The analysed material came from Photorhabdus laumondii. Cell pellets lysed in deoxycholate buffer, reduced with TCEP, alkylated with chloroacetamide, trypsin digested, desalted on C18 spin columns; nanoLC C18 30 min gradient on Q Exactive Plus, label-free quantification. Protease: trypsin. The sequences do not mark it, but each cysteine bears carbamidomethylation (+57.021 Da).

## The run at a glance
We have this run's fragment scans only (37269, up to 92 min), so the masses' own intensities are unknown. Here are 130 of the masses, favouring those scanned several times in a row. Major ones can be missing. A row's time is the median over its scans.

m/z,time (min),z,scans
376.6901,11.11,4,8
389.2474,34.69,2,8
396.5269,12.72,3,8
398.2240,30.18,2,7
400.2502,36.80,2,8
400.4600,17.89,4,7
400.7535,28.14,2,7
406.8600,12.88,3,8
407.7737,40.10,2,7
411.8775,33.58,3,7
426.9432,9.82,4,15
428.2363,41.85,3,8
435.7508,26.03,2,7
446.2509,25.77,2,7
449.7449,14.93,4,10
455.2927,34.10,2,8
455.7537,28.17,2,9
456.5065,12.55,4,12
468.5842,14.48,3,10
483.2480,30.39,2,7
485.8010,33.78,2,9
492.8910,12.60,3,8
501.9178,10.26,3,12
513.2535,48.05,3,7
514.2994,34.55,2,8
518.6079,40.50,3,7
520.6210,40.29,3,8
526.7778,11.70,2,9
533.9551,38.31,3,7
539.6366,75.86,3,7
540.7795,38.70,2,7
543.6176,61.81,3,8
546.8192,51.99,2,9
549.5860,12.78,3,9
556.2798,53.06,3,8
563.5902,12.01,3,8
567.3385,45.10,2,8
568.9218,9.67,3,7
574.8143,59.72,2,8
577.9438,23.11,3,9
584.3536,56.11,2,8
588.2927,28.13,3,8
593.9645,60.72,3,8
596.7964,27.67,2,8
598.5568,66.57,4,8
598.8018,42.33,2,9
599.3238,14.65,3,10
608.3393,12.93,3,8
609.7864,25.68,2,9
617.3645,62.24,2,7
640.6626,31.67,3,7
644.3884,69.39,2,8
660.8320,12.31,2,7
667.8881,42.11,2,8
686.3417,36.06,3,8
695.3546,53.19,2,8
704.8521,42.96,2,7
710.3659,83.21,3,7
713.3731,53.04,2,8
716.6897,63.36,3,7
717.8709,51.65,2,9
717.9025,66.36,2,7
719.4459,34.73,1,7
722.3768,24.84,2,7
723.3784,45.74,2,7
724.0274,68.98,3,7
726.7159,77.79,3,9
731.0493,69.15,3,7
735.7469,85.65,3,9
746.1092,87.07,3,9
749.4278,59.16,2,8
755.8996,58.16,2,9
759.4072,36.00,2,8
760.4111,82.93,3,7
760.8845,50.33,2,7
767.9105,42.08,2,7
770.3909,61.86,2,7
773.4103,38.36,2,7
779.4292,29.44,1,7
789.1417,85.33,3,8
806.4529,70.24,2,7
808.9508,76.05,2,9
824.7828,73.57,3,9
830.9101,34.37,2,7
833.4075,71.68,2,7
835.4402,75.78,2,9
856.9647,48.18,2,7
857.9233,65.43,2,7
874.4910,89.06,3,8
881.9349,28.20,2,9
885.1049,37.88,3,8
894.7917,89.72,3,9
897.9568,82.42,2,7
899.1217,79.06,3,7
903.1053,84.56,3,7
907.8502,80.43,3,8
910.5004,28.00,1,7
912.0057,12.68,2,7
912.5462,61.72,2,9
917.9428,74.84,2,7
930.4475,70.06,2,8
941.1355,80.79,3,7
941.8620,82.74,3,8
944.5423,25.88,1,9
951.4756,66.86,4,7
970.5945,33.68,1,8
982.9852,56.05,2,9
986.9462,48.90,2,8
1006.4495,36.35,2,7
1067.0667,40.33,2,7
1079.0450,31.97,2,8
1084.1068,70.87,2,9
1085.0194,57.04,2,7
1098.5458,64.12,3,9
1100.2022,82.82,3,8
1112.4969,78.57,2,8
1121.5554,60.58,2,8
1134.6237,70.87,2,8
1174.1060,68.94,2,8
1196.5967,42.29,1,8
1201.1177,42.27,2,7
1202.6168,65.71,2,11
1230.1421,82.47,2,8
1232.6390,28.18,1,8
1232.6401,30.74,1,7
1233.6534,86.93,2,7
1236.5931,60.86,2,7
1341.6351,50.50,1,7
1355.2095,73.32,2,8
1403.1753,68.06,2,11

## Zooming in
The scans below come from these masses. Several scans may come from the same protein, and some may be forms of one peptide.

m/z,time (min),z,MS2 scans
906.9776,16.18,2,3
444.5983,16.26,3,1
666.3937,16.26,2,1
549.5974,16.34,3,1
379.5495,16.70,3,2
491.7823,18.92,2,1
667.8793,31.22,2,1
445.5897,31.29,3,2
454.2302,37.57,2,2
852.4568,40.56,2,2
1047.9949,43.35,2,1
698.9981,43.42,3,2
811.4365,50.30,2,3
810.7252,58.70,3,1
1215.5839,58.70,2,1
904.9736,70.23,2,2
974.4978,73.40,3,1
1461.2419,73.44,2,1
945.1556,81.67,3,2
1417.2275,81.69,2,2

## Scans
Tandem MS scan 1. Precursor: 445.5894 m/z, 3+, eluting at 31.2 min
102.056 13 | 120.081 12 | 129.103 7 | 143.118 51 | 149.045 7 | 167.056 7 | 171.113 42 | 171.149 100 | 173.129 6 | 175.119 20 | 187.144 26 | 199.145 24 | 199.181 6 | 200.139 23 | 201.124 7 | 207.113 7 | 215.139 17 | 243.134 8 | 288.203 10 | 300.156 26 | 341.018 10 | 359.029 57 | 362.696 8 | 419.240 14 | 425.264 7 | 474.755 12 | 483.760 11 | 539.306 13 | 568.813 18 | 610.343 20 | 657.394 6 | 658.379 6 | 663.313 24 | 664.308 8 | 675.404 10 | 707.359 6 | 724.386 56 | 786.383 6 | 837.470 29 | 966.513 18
Best hit: VVGLEINANHIR
Probability correct: 99%
Fragment assignments: 175.12 [y1], 288.20 [y2], 425.26 [y3], 539.31 [y4], 610.34 [y5], 724.39 [y6], 362.70 [y6++], 837.47 [y7], 419.24 [y7++], 966.51 [y8], 483.76 [y8++], 568.81 [y10++], 199.15 [b2], 707.36 [y6-NH3], 474.76 [y8-H2O++], 171.15 [a2], 143.12 [internal-GL-CO], 171.11 [internal-GL], 215.14 [internal-LE-CO], 243.13 [internal-LE], 300.16 [internal-GLE], 102.06 [imm. E]

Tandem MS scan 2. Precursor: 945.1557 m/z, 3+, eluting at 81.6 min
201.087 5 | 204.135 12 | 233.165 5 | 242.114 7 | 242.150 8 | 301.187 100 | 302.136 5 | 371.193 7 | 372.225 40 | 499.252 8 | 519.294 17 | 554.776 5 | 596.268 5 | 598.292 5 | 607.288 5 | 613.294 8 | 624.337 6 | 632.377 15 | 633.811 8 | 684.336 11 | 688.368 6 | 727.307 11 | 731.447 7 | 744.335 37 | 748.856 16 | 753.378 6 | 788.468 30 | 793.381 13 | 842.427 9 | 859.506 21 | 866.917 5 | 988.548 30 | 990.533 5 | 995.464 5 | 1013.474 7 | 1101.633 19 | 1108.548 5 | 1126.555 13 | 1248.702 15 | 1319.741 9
Best hit: AVAEGANMPATISATEAFIEAGVLFAPGK
Probability correct: 99%
Fragment assignments: 204.14 [y2], 301.19 [y3], 372.23 [y4], 519.29 [y5], 632.38 [y6], 731.45 [y7], 788.47 [y8], 859.51 [y9], 988.55 [y10], 1101.63 [y11], 1248.70 [y12], 1319.74 [y13], 242.15 [b3], 371.19 [b4], 499.25 [b6], 613.29 [b7], 744.34 [b8], 1013.47 [b11], 1126.56 [b12], 596.27 [b7-NH3], 727.31 [b8-NH3], 995.46 [b11-H2O], 1108.55 [b12-H2O], 201.09 [internal-AE], 302.14 [internal-ATE]

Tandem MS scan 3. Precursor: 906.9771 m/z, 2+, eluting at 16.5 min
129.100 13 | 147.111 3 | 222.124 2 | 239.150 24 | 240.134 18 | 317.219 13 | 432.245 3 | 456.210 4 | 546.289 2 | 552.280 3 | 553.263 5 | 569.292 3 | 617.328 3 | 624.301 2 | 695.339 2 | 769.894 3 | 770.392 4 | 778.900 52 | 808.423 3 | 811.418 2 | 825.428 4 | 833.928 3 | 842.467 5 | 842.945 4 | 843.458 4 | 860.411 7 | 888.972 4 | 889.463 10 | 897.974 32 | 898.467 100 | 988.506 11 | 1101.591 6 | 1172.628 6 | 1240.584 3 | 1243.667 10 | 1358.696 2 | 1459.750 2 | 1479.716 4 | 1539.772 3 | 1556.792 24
Best hit: none found

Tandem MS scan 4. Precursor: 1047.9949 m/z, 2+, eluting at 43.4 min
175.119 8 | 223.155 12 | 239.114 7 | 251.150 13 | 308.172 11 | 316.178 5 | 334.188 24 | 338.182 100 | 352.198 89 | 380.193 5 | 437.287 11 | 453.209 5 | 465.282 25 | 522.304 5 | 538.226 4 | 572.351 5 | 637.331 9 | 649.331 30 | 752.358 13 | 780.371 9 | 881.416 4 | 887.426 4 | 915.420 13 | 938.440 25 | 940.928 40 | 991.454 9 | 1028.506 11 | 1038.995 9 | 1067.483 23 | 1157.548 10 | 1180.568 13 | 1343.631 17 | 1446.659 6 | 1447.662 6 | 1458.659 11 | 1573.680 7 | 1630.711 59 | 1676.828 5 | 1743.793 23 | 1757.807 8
Best hit: ITHIGDDYIEGTMPVDYR
Probability correct: 99%
Fragment assignments: 175.12 [y1], 338.18 [y2], 453.21 [y3], 649.33 [y5], 780.37 [y6], 881.42 [y7], 938.44 [y8], 1067.48 [y9], 1180.57 [y10], 1343.63 [y11], 1458.66 [y12], 1573.68 [y13], 1630.71 [y14], 1743.79 [y15], 940.93 [y16++], 991.45 [y17++], 352.20 [b3], 465.28 [b4], 522.30 [b5], 637.33 [b6], 752.36 [b7], 915.42 [b8], 1028.51 [b9], 1157.55 [b10], 1446.66 [b13], 1757.81 [b16], 334.19 [b3-H2O], 437.29 [a4], 887.43 [a8], 1039.00 [parent-H2O++], 223.16 [internal-HI-CO], 239.11 [internal-TH], 251.15 [internal-HI], 308.17 [internal-HIG], 1447.66 [b13 13C]

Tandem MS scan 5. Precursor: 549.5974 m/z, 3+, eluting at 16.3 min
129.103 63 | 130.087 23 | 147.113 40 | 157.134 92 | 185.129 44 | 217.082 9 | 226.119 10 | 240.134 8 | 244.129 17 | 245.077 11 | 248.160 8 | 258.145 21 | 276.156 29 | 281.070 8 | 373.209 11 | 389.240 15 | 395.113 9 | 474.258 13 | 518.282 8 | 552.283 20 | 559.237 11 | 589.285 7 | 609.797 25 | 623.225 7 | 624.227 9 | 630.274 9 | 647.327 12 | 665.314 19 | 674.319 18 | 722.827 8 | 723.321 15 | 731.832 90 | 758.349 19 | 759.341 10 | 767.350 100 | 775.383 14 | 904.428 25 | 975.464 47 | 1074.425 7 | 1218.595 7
Best hit: unknown

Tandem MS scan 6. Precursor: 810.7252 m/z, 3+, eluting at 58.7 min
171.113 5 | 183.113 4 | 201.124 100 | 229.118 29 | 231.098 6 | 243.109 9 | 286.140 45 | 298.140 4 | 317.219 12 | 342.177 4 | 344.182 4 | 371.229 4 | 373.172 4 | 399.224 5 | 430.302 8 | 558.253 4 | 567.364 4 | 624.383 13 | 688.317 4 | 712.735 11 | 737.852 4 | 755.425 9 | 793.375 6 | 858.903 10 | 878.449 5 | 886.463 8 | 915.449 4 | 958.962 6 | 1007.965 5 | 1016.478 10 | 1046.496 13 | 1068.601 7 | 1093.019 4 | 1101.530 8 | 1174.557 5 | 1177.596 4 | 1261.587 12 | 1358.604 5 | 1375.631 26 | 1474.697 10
Best hit: DIGLDSLNQVNSQCMMGHLGIK
Probability correct: 99%
Fragment assignments: 317.22 [y3], 430.30 [y4], 567.36 [y5], 624.38 [y6], 755.43 [y7], 886.46 [y8], 1046.50 [y9], 1174.56 [y10], 1261.59 [y11], 1375.63 [y12], 688.32 [y12++], 1474.70 [y13], 737.85 [y13++], 858.90 [y15++], 915.45 [y16++], 958.96 [y17++], 1016.48 [y18++], 1101.53 [y20++], 229.12 [b2], 286.14 [b3], 399.22 [b4], 1358.60 [y12-NH3], 793.38 [y14-NH3++], 1007.97 [y18-NH3++], 1093.02 [y20-NH3++], 201.12 [a2], 371.23 [a4], 171.11 [internal-IG], 243.11 [internal-NQ], 342.18 [internal-NQV], 373.17 [internal-GLDS]

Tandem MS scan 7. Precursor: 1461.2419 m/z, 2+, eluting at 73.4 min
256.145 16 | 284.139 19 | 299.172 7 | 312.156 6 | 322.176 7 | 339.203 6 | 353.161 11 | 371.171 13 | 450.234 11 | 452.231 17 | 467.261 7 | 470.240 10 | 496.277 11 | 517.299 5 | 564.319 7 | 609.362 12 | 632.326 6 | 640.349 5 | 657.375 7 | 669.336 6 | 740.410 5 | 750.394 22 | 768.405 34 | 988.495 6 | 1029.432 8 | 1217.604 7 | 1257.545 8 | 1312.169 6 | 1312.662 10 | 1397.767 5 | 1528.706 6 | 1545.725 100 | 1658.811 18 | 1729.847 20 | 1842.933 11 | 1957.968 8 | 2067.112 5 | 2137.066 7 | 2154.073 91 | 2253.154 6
Best hit: GLQPWSVPVDIALPCATQNELDLDAAK
Probability correct: 90%
Fragment assignments: 517.30 [y5], 632.33 [y6], 988.50 [y9], 1217.60 [y11], 1545.73 [y14], 1658.81 [y15], 1729.85 [y16], 1842.93 [y17], 1957.97 [y18], 2154.07 [y20], 2253.15 [y21], 1312.17 [y24++], 299.17 [b3], 669.34 [b6], 768.41 [b7], 1528.71 [y14-NH3], 2137.07 [y20-NH3], 750.39 [b7-H2O], 740.41 [a7], 256.15 [internal-PW-CO], 284.14 [internal-PW], 312.16 [internal-PVD], 339.20 [internal-LQP], 353.16 [internal-PWS-H2O], 371.17 [internal-PWS], 470.24 [internal-PWSV], 496.28 [internal-PVDIA], 609.36 [internal-PVDIAL], 1312.66 [y24++ 13C]

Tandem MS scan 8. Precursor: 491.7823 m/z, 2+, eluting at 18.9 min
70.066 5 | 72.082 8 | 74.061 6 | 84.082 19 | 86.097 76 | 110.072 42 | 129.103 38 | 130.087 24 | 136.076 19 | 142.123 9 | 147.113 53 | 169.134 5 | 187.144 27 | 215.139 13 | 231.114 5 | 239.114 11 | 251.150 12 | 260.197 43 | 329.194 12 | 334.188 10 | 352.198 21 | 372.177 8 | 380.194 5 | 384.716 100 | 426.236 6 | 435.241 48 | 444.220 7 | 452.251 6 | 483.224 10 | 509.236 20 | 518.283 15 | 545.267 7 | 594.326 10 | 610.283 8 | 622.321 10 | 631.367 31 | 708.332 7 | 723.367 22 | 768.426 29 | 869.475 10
Best hit: LTHLEEIK
Probability correct: 99%
Fragment assignments: 147.11 [y1], 260.20 [y2], 518.28 [y4], 631.37 [y5], 768.43 [y6], 384.72 [y6++], 869.48 [y7], 435.24 [y7++], 215.14 [b2], 352.20 [b3], 594.33 [b5], 723.37 [b6], 129.10 [y1-H2O], 130.09 [y1-NH3], 426.24 [y7-H2O++], 334.19 [b3-H2O], 187.14 [a2], 239.11 [internal-TH], 251.15 [internal-HL], 372.18 [internal-LEE], 380.19 [internal-HLE], 509.24 [internal-HLEE], 74.06 [imm. T], 84.08 [imm. K-NH3], 86.10 [imm. L/I], 110.07 [imm. H]
Further peaks fit a co-eluting peptide: QFYTDGPR [z=2] - 329.19 [y3], 444.22 [y4], 545.27 [y5], 708.33 [y6]

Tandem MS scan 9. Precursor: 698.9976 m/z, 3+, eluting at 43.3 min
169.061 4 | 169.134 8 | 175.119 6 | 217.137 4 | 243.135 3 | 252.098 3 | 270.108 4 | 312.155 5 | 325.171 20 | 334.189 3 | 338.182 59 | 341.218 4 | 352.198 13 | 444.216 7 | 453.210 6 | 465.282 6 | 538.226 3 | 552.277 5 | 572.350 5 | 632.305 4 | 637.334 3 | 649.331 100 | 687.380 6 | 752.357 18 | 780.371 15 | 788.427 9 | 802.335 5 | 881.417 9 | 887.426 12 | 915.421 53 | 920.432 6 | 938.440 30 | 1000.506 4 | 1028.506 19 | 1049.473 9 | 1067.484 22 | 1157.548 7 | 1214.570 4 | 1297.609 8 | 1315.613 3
The same neutral mass as scan 4, at another charge and at about the same time. The peaks in common include scan 4's y1, y2, y3, y5, y6, y7, y8 and y9.
Best hit: ITHIGDDYIEGTMPVDYR
Probability correct: 99%
Fragment assignments: 175.12 [y1], 338.18 [y2], 453.21 [y3], 552.28 [y4], 649.33 [y5], 325.17 [y5++], 780.37 [y6], 881.42 [y7], 938.44 [y8], 1067.48 [y9], 352.20 [b3], 465.28 [b4], 637.33 [b6], 752.36 [b7], 915.42 [b8], 1028.51 [b9], 1157.55 [b10], 1214.57 [b11], 1315.61 [b12], 632.31 [y5-NH3], 920.43 [y8-H2O], 1049.47 [y9-H2O], 334.19 [b3-H2O], 1297.61 [b12-H2O], 887.43 [a8], 1000.51 [a9], 243.14 [internal-IE], 312.16 [internal-PVD]

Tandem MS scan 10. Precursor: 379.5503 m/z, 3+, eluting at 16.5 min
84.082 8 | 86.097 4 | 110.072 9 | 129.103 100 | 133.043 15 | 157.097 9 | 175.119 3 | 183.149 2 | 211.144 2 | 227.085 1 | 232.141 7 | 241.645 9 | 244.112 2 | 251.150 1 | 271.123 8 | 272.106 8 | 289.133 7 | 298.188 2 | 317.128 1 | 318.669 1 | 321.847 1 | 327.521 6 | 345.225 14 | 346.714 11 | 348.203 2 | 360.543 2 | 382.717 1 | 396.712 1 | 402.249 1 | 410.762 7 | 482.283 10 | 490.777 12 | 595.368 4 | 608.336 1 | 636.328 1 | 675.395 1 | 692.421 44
Best hit: GVCKPLHIGR
Probability correct: 99%
Fragment assignments: 175.12 [y1], 232.14 [y2], 345.23 [y3], 482.28 [y4], 241.65 [y4++], 595.37 [y5], 298.19 [y5++], 692.42 [y6], 346.71 [y6++], 410.76 [y7++], 490.78 [y8++], 327.52 [y8+++], 360.54 [y9+++], 157.10 [b2], 317.13 [b3], 396.71 [b7++], 675.40 [y6-NH3], 402.25 [y7-NH3++], 129.10 [a2], 289.13 [a3], 183.15 [internal-PL-CO], 211.14 [internal-PL], 251.15 [internal-LH], 348.20 [internal-PLH], 84.08 [imm. K-NH3], 86.10 [imm. L/I], 110.07 [imm. H], 133.04 [imm. C(cam)]

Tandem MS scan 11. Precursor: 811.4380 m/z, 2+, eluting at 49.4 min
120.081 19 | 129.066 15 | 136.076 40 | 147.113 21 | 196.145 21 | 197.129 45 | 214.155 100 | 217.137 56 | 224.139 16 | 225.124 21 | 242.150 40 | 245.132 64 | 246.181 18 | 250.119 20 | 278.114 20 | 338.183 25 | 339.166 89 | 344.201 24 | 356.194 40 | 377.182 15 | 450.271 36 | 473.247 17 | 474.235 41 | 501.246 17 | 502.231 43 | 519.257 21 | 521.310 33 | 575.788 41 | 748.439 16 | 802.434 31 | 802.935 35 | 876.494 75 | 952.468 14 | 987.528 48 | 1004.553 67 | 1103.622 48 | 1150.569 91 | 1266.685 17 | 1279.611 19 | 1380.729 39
Best hit: QINYVQGANIAGFVK
Probability correct: 99%
Fragment assignments: 147.11 [y1], 246.18 [y2], 450.27 [y4], 521.31 [y5], 748.44 [y7], 876.49 [y9], 1004.55 [y10], 1103.62 [y11], 1266.69 [y12], 1380.73 [y13], 242.15 [b2], 356.19 [b3], 519.26 [b4], 987.53 [y10-NH3], 224.14 [b2-H2O], 225.12 [b2-NH3], 338.18 [b3-H2O], 339.17 [b3-NH3], 501.25 [b4-H2O], 502.23 [b4-NH3], 214.16 [a2], 802.43 [parent-H2O++], 129.07 [internal-GA], 250.12 [internal-NY-CO], 278.11 [internal-NY], 377.18 [internal-NYV], 120.08 [imm. F], 136.08 [imm. Y], 802.94 [parent-H2O++ 13C]

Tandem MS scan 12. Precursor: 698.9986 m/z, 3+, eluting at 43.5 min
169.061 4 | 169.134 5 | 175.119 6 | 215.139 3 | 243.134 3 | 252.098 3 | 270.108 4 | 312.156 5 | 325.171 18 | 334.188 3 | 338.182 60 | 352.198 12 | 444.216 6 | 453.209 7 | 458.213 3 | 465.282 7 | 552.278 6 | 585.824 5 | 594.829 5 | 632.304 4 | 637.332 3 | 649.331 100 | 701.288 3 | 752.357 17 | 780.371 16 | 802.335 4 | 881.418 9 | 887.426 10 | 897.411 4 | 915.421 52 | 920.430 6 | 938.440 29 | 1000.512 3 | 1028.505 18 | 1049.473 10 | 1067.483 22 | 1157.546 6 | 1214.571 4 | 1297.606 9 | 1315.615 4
The same neutral mass as scan 4, at another charge and at about the same time. The peaks in common include scan 4's y1, y2, y3, y5, y6, y7, y8 and y9.
Best hit: ITHIGDDYIEGTMPVDYR
Probability correct: 99%
Fragment assignments: 175.12 [y1], 338.18 [y2], 453.21 [y3], 552.28 [y4], 649.33 [y5], 325.17 [y5++], 780.37 [y6], 881.42 [y7], 938.44 [y8], 1067.48 [y9], 215.14 [b2], 352.20 [b3], 465.28 [b4], 637.33 [b6], 752.36 [b7], 915.42 [b8], 458.21 [b8++], 1028.51 [b9], 1157.55 [b10], 1214.57 [b11], 1315.62 [b12], 632.30 [y5-NH3], 920.43 [y8-H2O], 1049.47 [y9-H2O], 334.19 [b3-H2O], 897.41 [b8-H2O], 1297.61 [b12-H2O], 887.43 [a8], 1000.51 [a9], 243.13 [internal-IE], 312.16 [internal-PVD]

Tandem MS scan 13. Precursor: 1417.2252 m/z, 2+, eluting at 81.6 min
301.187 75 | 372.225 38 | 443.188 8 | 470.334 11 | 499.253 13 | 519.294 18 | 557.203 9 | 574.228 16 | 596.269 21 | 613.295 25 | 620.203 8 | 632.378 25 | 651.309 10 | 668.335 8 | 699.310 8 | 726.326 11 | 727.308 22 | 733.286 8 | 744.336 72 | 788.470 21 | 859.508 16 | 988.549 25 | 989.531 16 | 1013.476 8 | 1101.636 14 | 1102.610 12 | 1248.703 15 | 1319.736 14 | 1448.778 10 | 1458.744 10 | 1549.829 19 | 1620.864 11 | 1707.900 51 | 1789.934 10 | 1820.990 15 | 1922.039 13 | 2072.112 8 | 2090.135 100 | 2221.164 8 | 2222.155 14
The same neutral mass as scan 2, in a different charge state and at about the same time. Shared peaks include that scan's y5, y6, y8, y9, y10, y11, y12 and y13.
Best hit: AVAEGANMPATISATEAFIEAGVLFAPGK
Probability correct: 99%
Fragment assignments: 301.19 [y3], 372.23 [y4], 519.29 [y5], 632.38 [y6], 788.47 [y8], 859.51 [y9], 988.55 [y10], 1101.64 [y11], 1248.70 [y12], 1319.74 [y13], 1448.78 [y14], 1549.83 [y15], 1620.86 [y16], 1707.90 [y17], 1820.99 [y18], 1922.04 [y19], 2090.14 [y21], 2221.16 [y22], 499.25 [b6], 613.30 [b7], 744.34 [b8], 1013.48 [b11], 2072.11 [y21-H2O], 596.27 [b7-NH3], 726.33 [b8-H2O], 727.31 [b8-NH3], 2222.16 [y22 13C]

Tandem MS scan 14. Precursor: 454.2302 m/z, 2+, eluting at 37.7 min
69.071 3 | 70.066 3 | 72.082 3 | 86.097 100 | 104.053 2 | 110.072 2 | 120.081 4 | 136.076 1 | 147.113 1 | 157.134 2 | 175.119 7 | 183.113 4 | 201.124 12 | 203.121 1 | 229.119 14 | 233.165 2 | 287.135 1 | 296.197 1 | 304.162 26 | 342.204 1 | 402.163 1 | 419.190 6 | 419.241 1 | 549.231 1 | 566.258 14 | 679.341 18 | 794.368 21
Best hit: IDIFDER
Probability correct: 99%
Fragment assignments: 175.12 [y1], 304.16 [y2], 419.19 [y3], 566.26 [y4], 679.34 [y5], 794.37 [y6], 229.12 [b2], 342.20 [b3], 287.14 [y2-NH3], 402.16 [y3-NH3], 549.23 [y4-NH3], 201.12 [a2], 86.10 [imm. L/I], 120.08 [imm. F]

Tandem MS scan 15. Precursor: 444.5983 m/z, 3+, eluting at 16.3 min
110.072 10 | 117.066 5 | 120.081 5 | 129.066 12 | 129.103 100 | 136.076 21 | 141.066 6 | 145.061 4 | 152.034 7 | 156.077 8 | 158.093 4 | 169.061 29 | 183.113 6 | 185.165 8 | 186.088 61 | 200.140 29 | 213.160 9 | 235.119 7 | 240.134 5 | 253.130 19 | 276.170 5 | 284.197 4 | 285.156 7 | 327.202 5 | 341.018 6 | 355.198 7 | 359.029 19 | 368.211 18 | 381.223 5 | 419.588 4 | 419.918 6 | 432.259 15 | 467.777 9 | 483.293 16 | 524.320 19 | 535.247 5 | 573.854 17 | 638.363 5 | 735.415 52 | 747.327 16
Best hit: QLINQLPHIQK
Probability correct: 60%
Fragment assignments: 432.26 [y7++], 129.10 [y1-H2O], 110.07 [imm. H]

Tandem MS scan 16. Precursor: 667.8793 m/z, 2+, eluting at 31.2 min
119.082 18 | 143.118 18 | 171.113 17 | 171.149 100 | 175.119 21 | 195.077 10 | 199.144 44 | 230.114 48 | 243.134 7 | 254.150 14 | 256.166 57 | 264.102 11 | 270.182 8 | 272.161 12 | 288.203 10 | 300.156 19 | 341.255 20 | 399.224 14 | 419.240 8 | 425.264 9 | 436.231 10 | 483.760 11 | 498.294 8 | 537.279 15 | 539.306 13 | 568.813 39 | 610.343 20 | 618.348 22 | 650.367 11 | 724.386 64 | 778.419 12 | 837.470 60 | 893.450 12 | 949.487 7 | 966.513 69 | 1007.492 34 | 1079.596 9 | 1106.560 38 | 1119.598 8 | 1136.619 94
Same neutral mass as scan 1, at another charge and at about the same time. Shared peaks include scan 1's y4, y5, y6, y7, y7++, y8, y8++ and y10++.
Best hit: VVGLEINANHIR
Probability correct: 99%
Fragment assignments: 175.12 [y1], 288.20 [y2], 425.26 [y3], 539.31 [y4], 610.34 [y5], 724.39 [y6], 837.47 [y7], 419.24 [y7++], 966.51 [y8], 483.76 [y8++], 1079.60 [y9], 1136.62 [y10], 568.81 [y10++], 618.35 [y11++], 199.14 [b2], 256.17 [b3], 498.29 [b5], 949.49 [y8-NH3], 1119.60 [y10-NH3], 171.15 [a2], 143.12 [internal-GL-CO], 171.11 [internal-GL], 243.13 [internal-LE], 270.18 [internal-VGL], 300.16 [internal-GLE], 399.22 [internal-VGLE], 436.23 [internal-ANHI]

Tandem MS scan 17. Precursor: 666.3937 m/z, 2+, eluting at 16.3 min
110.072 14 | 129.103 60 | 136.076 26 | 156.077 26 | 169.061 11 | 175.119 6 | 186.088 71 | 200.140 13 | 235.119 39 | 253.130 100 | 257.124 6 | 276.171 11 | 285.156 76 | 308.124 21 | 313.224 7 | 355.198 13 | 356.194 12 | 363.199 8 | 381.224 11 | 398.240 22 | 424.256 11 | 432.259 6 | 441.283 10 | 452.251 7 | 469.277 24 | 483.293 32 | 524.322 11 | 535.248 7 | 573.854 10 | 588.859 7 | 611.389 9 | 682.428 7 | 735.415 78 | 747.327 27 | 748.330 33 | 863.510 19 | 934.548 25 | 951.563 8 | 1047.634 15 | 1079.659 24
Best hit: QLINQLPHIQK
Probability correct: 40%
Fragment assignments: 863.51 [y7], 432.26 [y7++], 469.28 [b4], 129.10 [y1-H2O], 452.25 [b4-NH3], 441.28 [a4], 110.07 [imm. H]

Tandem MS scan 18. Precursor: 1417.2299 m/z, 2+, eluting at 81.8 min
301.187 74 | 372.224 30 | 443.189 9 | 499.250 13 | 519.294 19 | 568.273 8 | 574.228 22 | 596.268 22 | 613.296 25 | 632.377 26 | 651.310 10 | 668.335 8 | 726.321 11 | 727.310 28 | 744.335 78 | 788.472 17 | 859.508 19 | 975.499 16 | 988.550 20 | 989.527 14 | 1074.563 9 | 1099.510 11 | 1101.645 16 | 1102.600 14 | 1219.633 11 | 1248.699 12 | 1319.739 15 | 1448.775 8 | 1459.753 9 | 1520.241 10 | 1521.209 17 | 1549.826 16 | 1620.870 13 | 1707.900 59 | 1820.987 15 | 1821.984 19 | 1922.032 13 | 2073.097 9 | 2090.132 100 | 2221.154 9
The same neutral mass as scan 2, at another charge and at about the same time. Recurring here: that scan's y5, y6, y8, y9, y10, y11, y12 and y13.
Best hit: AVAEGANMPATISATEAFIEAGVLFAPGK
Probability correct: 99%
Fragment assignments: 301.19 [y3], 372.22 [y4], 519.29 [y5], 632.38 [y6], 788.47 [y8], 859.51 [y9], 988.55 [y10], 1101.65 [y11], 1248.70 [y12], 1319.74 [y13], 1448.78 [y14], 1549.83 [y15], 1620.87 [y16], 1707.90 [y17], 1820.99 [y18], 1922.03 [y19], 2090.13 [y21], 2221.15 [y22], 499.25 [b6], 613.30 [b7], 744.34 [b8], 2073.10 [y21-NH3], 596.27 [b7-NH3], 726.32 [b8-H2O], 727.31 [b8-NH3], 1821.98 [y18 13C]

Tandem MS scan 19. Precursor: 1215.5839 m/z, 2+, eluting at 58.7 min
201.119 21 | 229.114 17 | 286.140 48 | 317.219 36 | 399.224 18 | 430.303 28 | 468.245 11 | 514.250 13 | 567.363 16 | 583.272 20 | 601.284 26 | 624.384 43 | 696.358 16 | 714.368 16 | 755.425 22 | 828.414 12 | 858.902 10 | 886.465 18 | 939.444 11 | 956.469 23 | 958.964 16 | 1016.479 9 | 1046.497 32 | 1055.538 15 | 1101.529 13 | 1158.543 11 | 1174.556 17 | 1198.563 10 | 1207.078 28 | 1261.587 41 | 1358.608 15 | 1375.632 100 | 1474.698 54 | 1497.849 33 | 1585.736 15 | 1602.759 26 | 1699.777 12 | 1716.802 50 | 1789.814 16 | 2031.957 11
Same neutral mass as scan 6, at another charge and at about the same time. Recurring here: scan 6's y10, y11, y12, y13, y15++, y17++, y18++ and y20++.
Best hit: DIGLDSLNQVNSQCMMGHLGIK
Probability correct: 99%
Fragment assignments: 317.22 [y3], 430.30 [y4], 567.36 [y5], 624.38 [y6], 755.43 [y7], 886.47 [y8], 1046.50 [y9], 1174.56 [y10], 1261.59 [y11], 1375.63 [y12], 1474.70 [y13], 1602.76 [y14], 1716.80 [y15], 858.90 [y15++], 958.96 [y17++], 2031.96 [y18], 1016.48 [y18++], 1101.53 [y20++], 286.14 [b3], 399.22 [b4], 514.25 [b5], 601.28 [b6], 714.37 [b7], 828.41 [b8], 956.47 [b9], 1055.54 [b10], 1358.61 [y12-NH3], 1585.74 [y14-NH3], 1699.78 [y15-NH3], 583.27 [b6-H2O], 696.36 [b7-H2O], 939.44 [b9-NH3], 1207.08 [parent-NH3++], 201.12 [internal-SL]

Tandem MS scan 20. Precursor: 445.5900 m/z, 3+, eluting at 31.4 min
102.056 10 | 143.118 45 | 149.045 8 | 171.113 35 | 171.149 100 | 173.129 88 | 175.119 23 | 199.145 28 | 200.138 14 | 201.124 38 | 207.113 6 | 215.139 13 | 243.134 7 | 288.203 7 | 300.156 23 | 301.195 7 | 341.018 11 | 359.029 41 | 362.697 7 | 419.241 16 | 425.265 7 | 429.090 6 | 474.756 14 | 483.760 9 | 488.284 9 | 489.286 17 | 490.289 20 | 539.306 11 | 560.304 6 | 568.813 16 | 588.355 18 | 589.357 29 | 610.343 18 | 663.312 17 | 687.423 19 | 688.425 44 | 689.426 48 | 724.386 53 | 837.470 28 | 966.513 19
Same precursor as scan 1 and at about the same time. The peaks in common include scan 1's y5, y6, y6++, y7, y7++, y8, y8++ and y10++.
Best hit: VVGLEINANHIR
Probability correct: 99%
Fragment assignments: 175.12 [y1], 288.20 [y2], 425.27 [y3], 539.31 [y4], 610.34 [y5], 724.39 [y6], 362.70 [y6++], 837.47 [y7], 419.24 [y7++], 966.51 [y8], 483.76 [y8++], 568.81 [y10++], 199.15 [b2], 474.76 [y8-H2O++], 560.30 [y10-NH3++], 171.15 [a2], 300.16 [internal-GLE], 102.06 [imm. E]

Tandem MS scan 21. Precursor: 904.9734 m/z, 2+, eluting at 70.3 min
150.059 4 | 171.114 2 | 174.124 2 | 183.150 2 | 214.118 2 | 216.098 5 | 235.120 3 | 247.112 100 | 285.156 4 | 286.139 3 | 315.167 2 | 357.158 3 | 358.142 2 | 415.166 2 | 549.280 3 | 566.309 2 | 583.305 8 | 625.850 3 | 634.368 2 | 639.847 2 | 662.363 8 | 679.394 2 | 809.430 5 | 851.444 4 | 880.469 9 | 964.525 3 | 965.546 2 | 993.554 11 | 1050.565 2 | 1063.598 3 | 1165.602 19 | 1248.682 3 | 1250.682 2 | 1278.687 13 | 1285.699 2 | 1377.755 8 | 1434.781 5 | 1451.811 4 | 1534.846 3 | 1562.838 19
Best hit: unknown

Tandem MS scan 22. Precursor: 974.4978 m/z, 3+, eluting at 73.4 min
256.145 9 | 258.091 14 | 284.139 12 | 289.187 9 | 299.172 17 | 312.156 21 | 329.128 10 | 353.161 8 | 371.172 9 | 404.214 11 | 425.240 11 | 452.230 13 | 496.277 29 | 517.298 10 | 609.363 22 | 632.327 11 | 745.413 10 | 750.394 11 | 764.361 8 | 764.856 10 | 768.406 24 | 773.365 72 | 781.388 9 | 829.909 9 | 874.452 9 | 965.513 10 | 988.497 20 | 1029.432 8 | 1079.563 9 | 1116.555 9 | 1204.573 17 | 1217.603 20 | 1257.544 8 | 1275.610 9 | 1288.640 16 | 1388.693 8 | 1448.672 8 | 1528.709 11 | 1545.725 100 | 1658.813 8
The same neutral mass as scan 7, at another charge and at about the same time. The peaks in common include scan 7's b3, b7, y5, y6, y9, y11, y14 and y15.
Best hit: GLQPWSVPVDIALPCATQNELDLDAAK
Probability correct: 99%
Fragment assignments: 289.19 [y3], 404.21 [y4], 517.30 [y5], 632.33 [y6], 745.41 [y7], 874.45 [y8], 988.50 [y9], 1116.56 [y10], 1217.60 [y11], 1288.64 [y12], 1448.67 [y13], 1545.73 [y14], 773.37 [y14++], 1658.81 [y15], 829.91 [y15++], 299.17 [b3], 768.41 [b7], 1079.56 [b10], 1528.71 [y14-NH3], 764.36 [y14-H2O++], 764.86 [y14-NH3++], 750.39 [b7-H2O], 256.15 [internal-PW-CO], 258.09 [internal-PC], 284.14 [internal-PW], 312.16 [internal-PVD], 329.13 [internal-PCA], 353.16 [internal-PWS-H2O], 371.17 [internal-PWS], 425.24 [internal-PVDI], 496.28 [internal-PVDIA], 609.36 [internal-PVDIAL]

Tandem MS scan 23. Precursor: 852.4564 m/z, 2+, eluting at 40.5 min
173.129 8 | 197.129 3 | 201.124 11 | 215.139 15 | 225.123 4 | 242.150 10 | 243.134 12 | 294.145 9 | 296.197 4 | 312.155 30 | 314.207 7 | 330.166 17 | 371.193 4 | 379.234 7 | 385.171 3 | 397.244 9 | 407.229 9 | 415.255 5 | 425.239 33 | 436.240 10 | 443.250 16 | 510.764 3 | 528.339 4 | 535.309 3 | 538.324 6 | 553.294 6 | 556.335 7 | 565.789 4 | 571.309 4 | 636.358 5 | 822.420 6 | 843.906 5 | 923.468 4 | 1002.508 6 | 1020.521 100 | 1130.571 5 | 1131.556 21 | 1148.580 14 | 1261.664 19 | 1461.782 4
Best hit: EISILQPTGETVSTTK
Probability correct: 99%
Fragment assignments: 436.24 [y4], 535.31 [y5], 636.36 [y6], 822.42 [y8], 923.47 [y9], 1020.52 [y10], 510.76 [y10++], 1148.58 [y11], 1261.66 [y12], 1461.78 [y14], 243.13 [b2], 330.17 [b3], 443.25 [b4], 556.34 [b5], 1002.51 [y10-H2O], 1130.57 [y11-H2O], 1131.56 [y11-NH3], 565.79 [y11-H2O++], 225.12 [b2-H2O], 312.16 [b3-H2O], 425.24 [b4-H2O], 538.32 [b5-H2O], 215.14 [a2], 415.26 [a4], 528.34 [a5], 173.13 [internal-IS-CO], 201.12 [internal-IS], 242.15 [internal-LQ], 296.20 [internal-ISI-H2O], 314.21 [internal-ISI], 385.17 [internal-PTGE]

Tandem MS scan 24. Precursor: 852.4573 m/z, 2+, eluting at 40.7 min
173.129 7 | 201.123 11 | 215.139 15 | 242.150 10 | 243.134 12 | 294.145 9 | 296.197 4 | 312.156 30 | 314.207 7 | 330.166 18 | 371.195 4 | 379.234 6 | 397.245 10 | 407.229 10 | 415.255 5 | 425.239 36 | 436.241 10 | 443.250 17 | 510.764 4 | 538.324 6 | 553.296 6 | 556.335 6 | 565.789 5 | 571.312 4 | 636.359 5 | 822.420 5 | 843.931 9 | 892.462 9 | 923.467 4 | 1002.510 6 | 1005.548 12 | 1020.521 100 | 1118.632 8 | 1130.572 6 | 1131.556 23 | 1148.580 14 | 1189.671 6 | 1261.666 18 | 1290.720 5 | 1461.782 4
Same precursor as scan 23 and at about the same time. Shared peaks include that scan's y6, y8, y9, y10, y10++, y11, y12 and y14.
Best hit: EISILQPTGETVSTTK
Probability correct: 99%
Fragment assignments: 436.24 [y4], 636.36 [y6], 822.42 [y8], 923.47 [y9], 1020.52 [y10], 510.76 [y10++], 1148.58 [y11], 1261.67 [y12], 1461.78 [y14], 243.13 [b2], 330.17 [b3], 443.25 [b4], 556.34 [b5], 1002.51 [y10-H2O], 1130.57 [y11-H2O], 1131.56 [y11-NH3], 565.79 [y11-H2O++], 312.16 [b3-H2O], 425.24 [b4-H2O], 538.32 [b5-H2O], 215.14 [a2], 415.26 [a4], 173.13 [internal-IS-CO], 201.12 [internal-IS], 242.15 [internal-LQ], 296.20 [internal-ISI-H2O], 314.21 [internal-ISI]
Further peaks fit a co-eluting peptide: QASQTAILNANYIAAR [z=2] - 892.46 [y8], 1005.55 [y9], 1118.63 [y10], 1189.67 [y11], 1290.72 [y12]

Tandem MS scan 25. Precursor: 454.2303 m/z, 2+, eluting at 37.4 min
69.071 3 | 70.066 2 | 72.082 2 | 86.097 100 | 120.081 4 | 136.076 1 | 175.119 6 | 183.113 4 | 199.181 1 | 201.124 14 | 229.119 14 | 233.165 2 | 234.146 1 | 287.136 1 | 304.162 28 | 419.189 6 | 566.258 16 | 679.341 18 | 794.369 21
The same precursor as scan 14 and at about the same time. Recurring here: scan 14's b2, y1, y2, y3, y4, y5 and y6.
Best hit: IDIFDER
Probability correct: 99%
Fragment assignments: 175.12 [y1], 304.16 [y2], 419.19 [y3], 566.26 [y4], 679.34 [y5], 794.37 [y6], 229.12 [b2], 287.14 [y2-NH3], 201.12 [a2], 86.10 [imm. L/I], 120.08 [imm. F]

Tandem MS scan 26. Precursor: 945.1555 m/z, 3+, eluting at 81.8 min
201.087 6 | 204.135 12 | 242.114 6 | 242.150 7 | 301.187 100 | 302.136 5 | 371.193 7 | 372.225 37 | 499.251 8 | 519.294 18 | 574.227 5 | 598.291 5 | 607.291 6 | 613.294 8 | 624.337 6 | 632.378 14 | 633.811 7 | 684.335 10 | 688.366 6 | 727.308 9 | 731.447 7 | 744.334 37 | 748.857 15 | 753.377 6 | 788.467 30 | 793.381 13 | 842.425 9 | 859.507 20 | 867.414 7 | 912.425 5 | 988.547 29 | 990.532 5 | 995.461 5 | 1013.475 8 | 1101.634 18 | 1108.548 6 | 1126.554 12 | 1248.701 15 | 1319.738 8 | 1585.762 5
The same neutral mass as scan 18, at another charge and at about the same time. Shared peaks include scan 18's y5, y6, y8, y9, y10, y11, y12 and y13.
Best hit: AVAEGANMPATISATEAFIEAGVLFAPGK
Probability correct: 99%
Fragment assignments: 204.14 [y2], 301.19 [y3], 372.23 [y4], 519.29 [y5], 632.38 [y6], 731.45 [y7], 788.47 [y8], 859.51 [y9], 988.55 [y10], 1101.63 [y11], 1248.70 [y12], 1319.74 [y13], 242.15 [b3], 371.19 [b4], 499.25 [b6], 613.29 [b7], 744.33 [b8], 912.43 [b10], 1013.48 [b11], 1126.55 [b12], 1585.76 [b17], 727.31 [b8-NH3], 995.46 [b11-H2O], 1108.55 [b12-H2O], 201.09 [internal-AE], 302.14 [internal-ATE]

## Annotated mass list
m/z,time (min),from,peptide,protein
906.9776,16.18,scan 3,unassigned,-
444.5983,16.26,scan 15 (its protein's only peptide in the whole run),QLINQLPHIQK (uncertain),"Uncharacterized protein (A0A6L9JMP0), if the peptide is right (rests on one peptide)"
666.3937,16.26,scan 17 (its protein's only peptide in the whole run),QLINQLPHIQK (only a guess),"Uncharacterized protein (A0A6L9JMP0), if the peptide is right (rests on one peptide)"
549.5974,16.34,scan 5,unassigned,-
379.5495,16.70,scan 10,GVCKPLHIGR,menI
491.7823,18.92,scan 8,LTHLEEIK,Glutamate dehydrogenase (A0A6L9JT33)
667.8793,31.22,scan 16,VVGLEINANHIR,menI
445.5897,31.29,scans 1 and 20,VVGLEINANHIR,menI
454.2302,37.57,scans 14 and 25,IDIFDER,menI
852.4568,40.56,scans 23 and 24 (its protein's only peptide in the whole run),EISILQPTGETVSTTK,Uncharacterized protein (A0A6L9JR25) (rests on one peptide)
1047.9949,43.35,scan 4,ITHIGDDYIEGTMPVDYR,menI
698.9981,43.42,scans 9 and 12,ITHIGDDYIEGTMPVDYR,menI
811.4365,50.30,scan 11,QINYVQGANIAGFVK,Glutamate dehydrogenase (A0A6L9JT33)
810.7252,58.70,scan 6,DIGLDSLNQVNSQCMMGHLGIK,menI
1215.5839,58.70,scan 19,DIGLDSLNQVNSQCMMGHLGIK,menI
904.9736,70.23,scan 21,unassigned,-
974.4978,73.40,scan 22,GLQPWSVPVDIALPCATQNELDLDAAK,Glutamate dehydrogenase (A0A6L9JT33)
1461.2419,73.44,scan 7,GLQPWSVPVDIALPCATQNELDLDAAK,Glutamate dehydrogenase (A0A6L9JT33)
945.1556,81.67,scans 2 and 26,AVAEGANMPATISATEAFIEAGVLFAPGK,Glutamate dehydrogenase (A0A6L9JT33)
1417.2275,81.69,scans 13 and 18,AVAEGANMPATISATEAFIEAGVLFAPGK,Glutamate dehydrogenase (A0A6L9JT33)

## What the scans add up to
- Scans 1, 4, 6, 9, 10, 12, 14, 16, 19, 20 and 25: 5 peptides of 1,4-dihydroxy-2-naphthoyl-CoA hydrolase (menI, A0A6L9JEM7). These scans cover residues 6-45, 80-91, 100-109 and 116-122 of its 138 residues.
- Scans 2, 7, 8, 11, 13, 18, 22 and 26: 4 peptides of Glutamate dehydrogenase (GPY51_12675, A0A6L9JT33). These scans cover residues 279-286, 307-333, 342-370 and 422-436 of its 447 residues.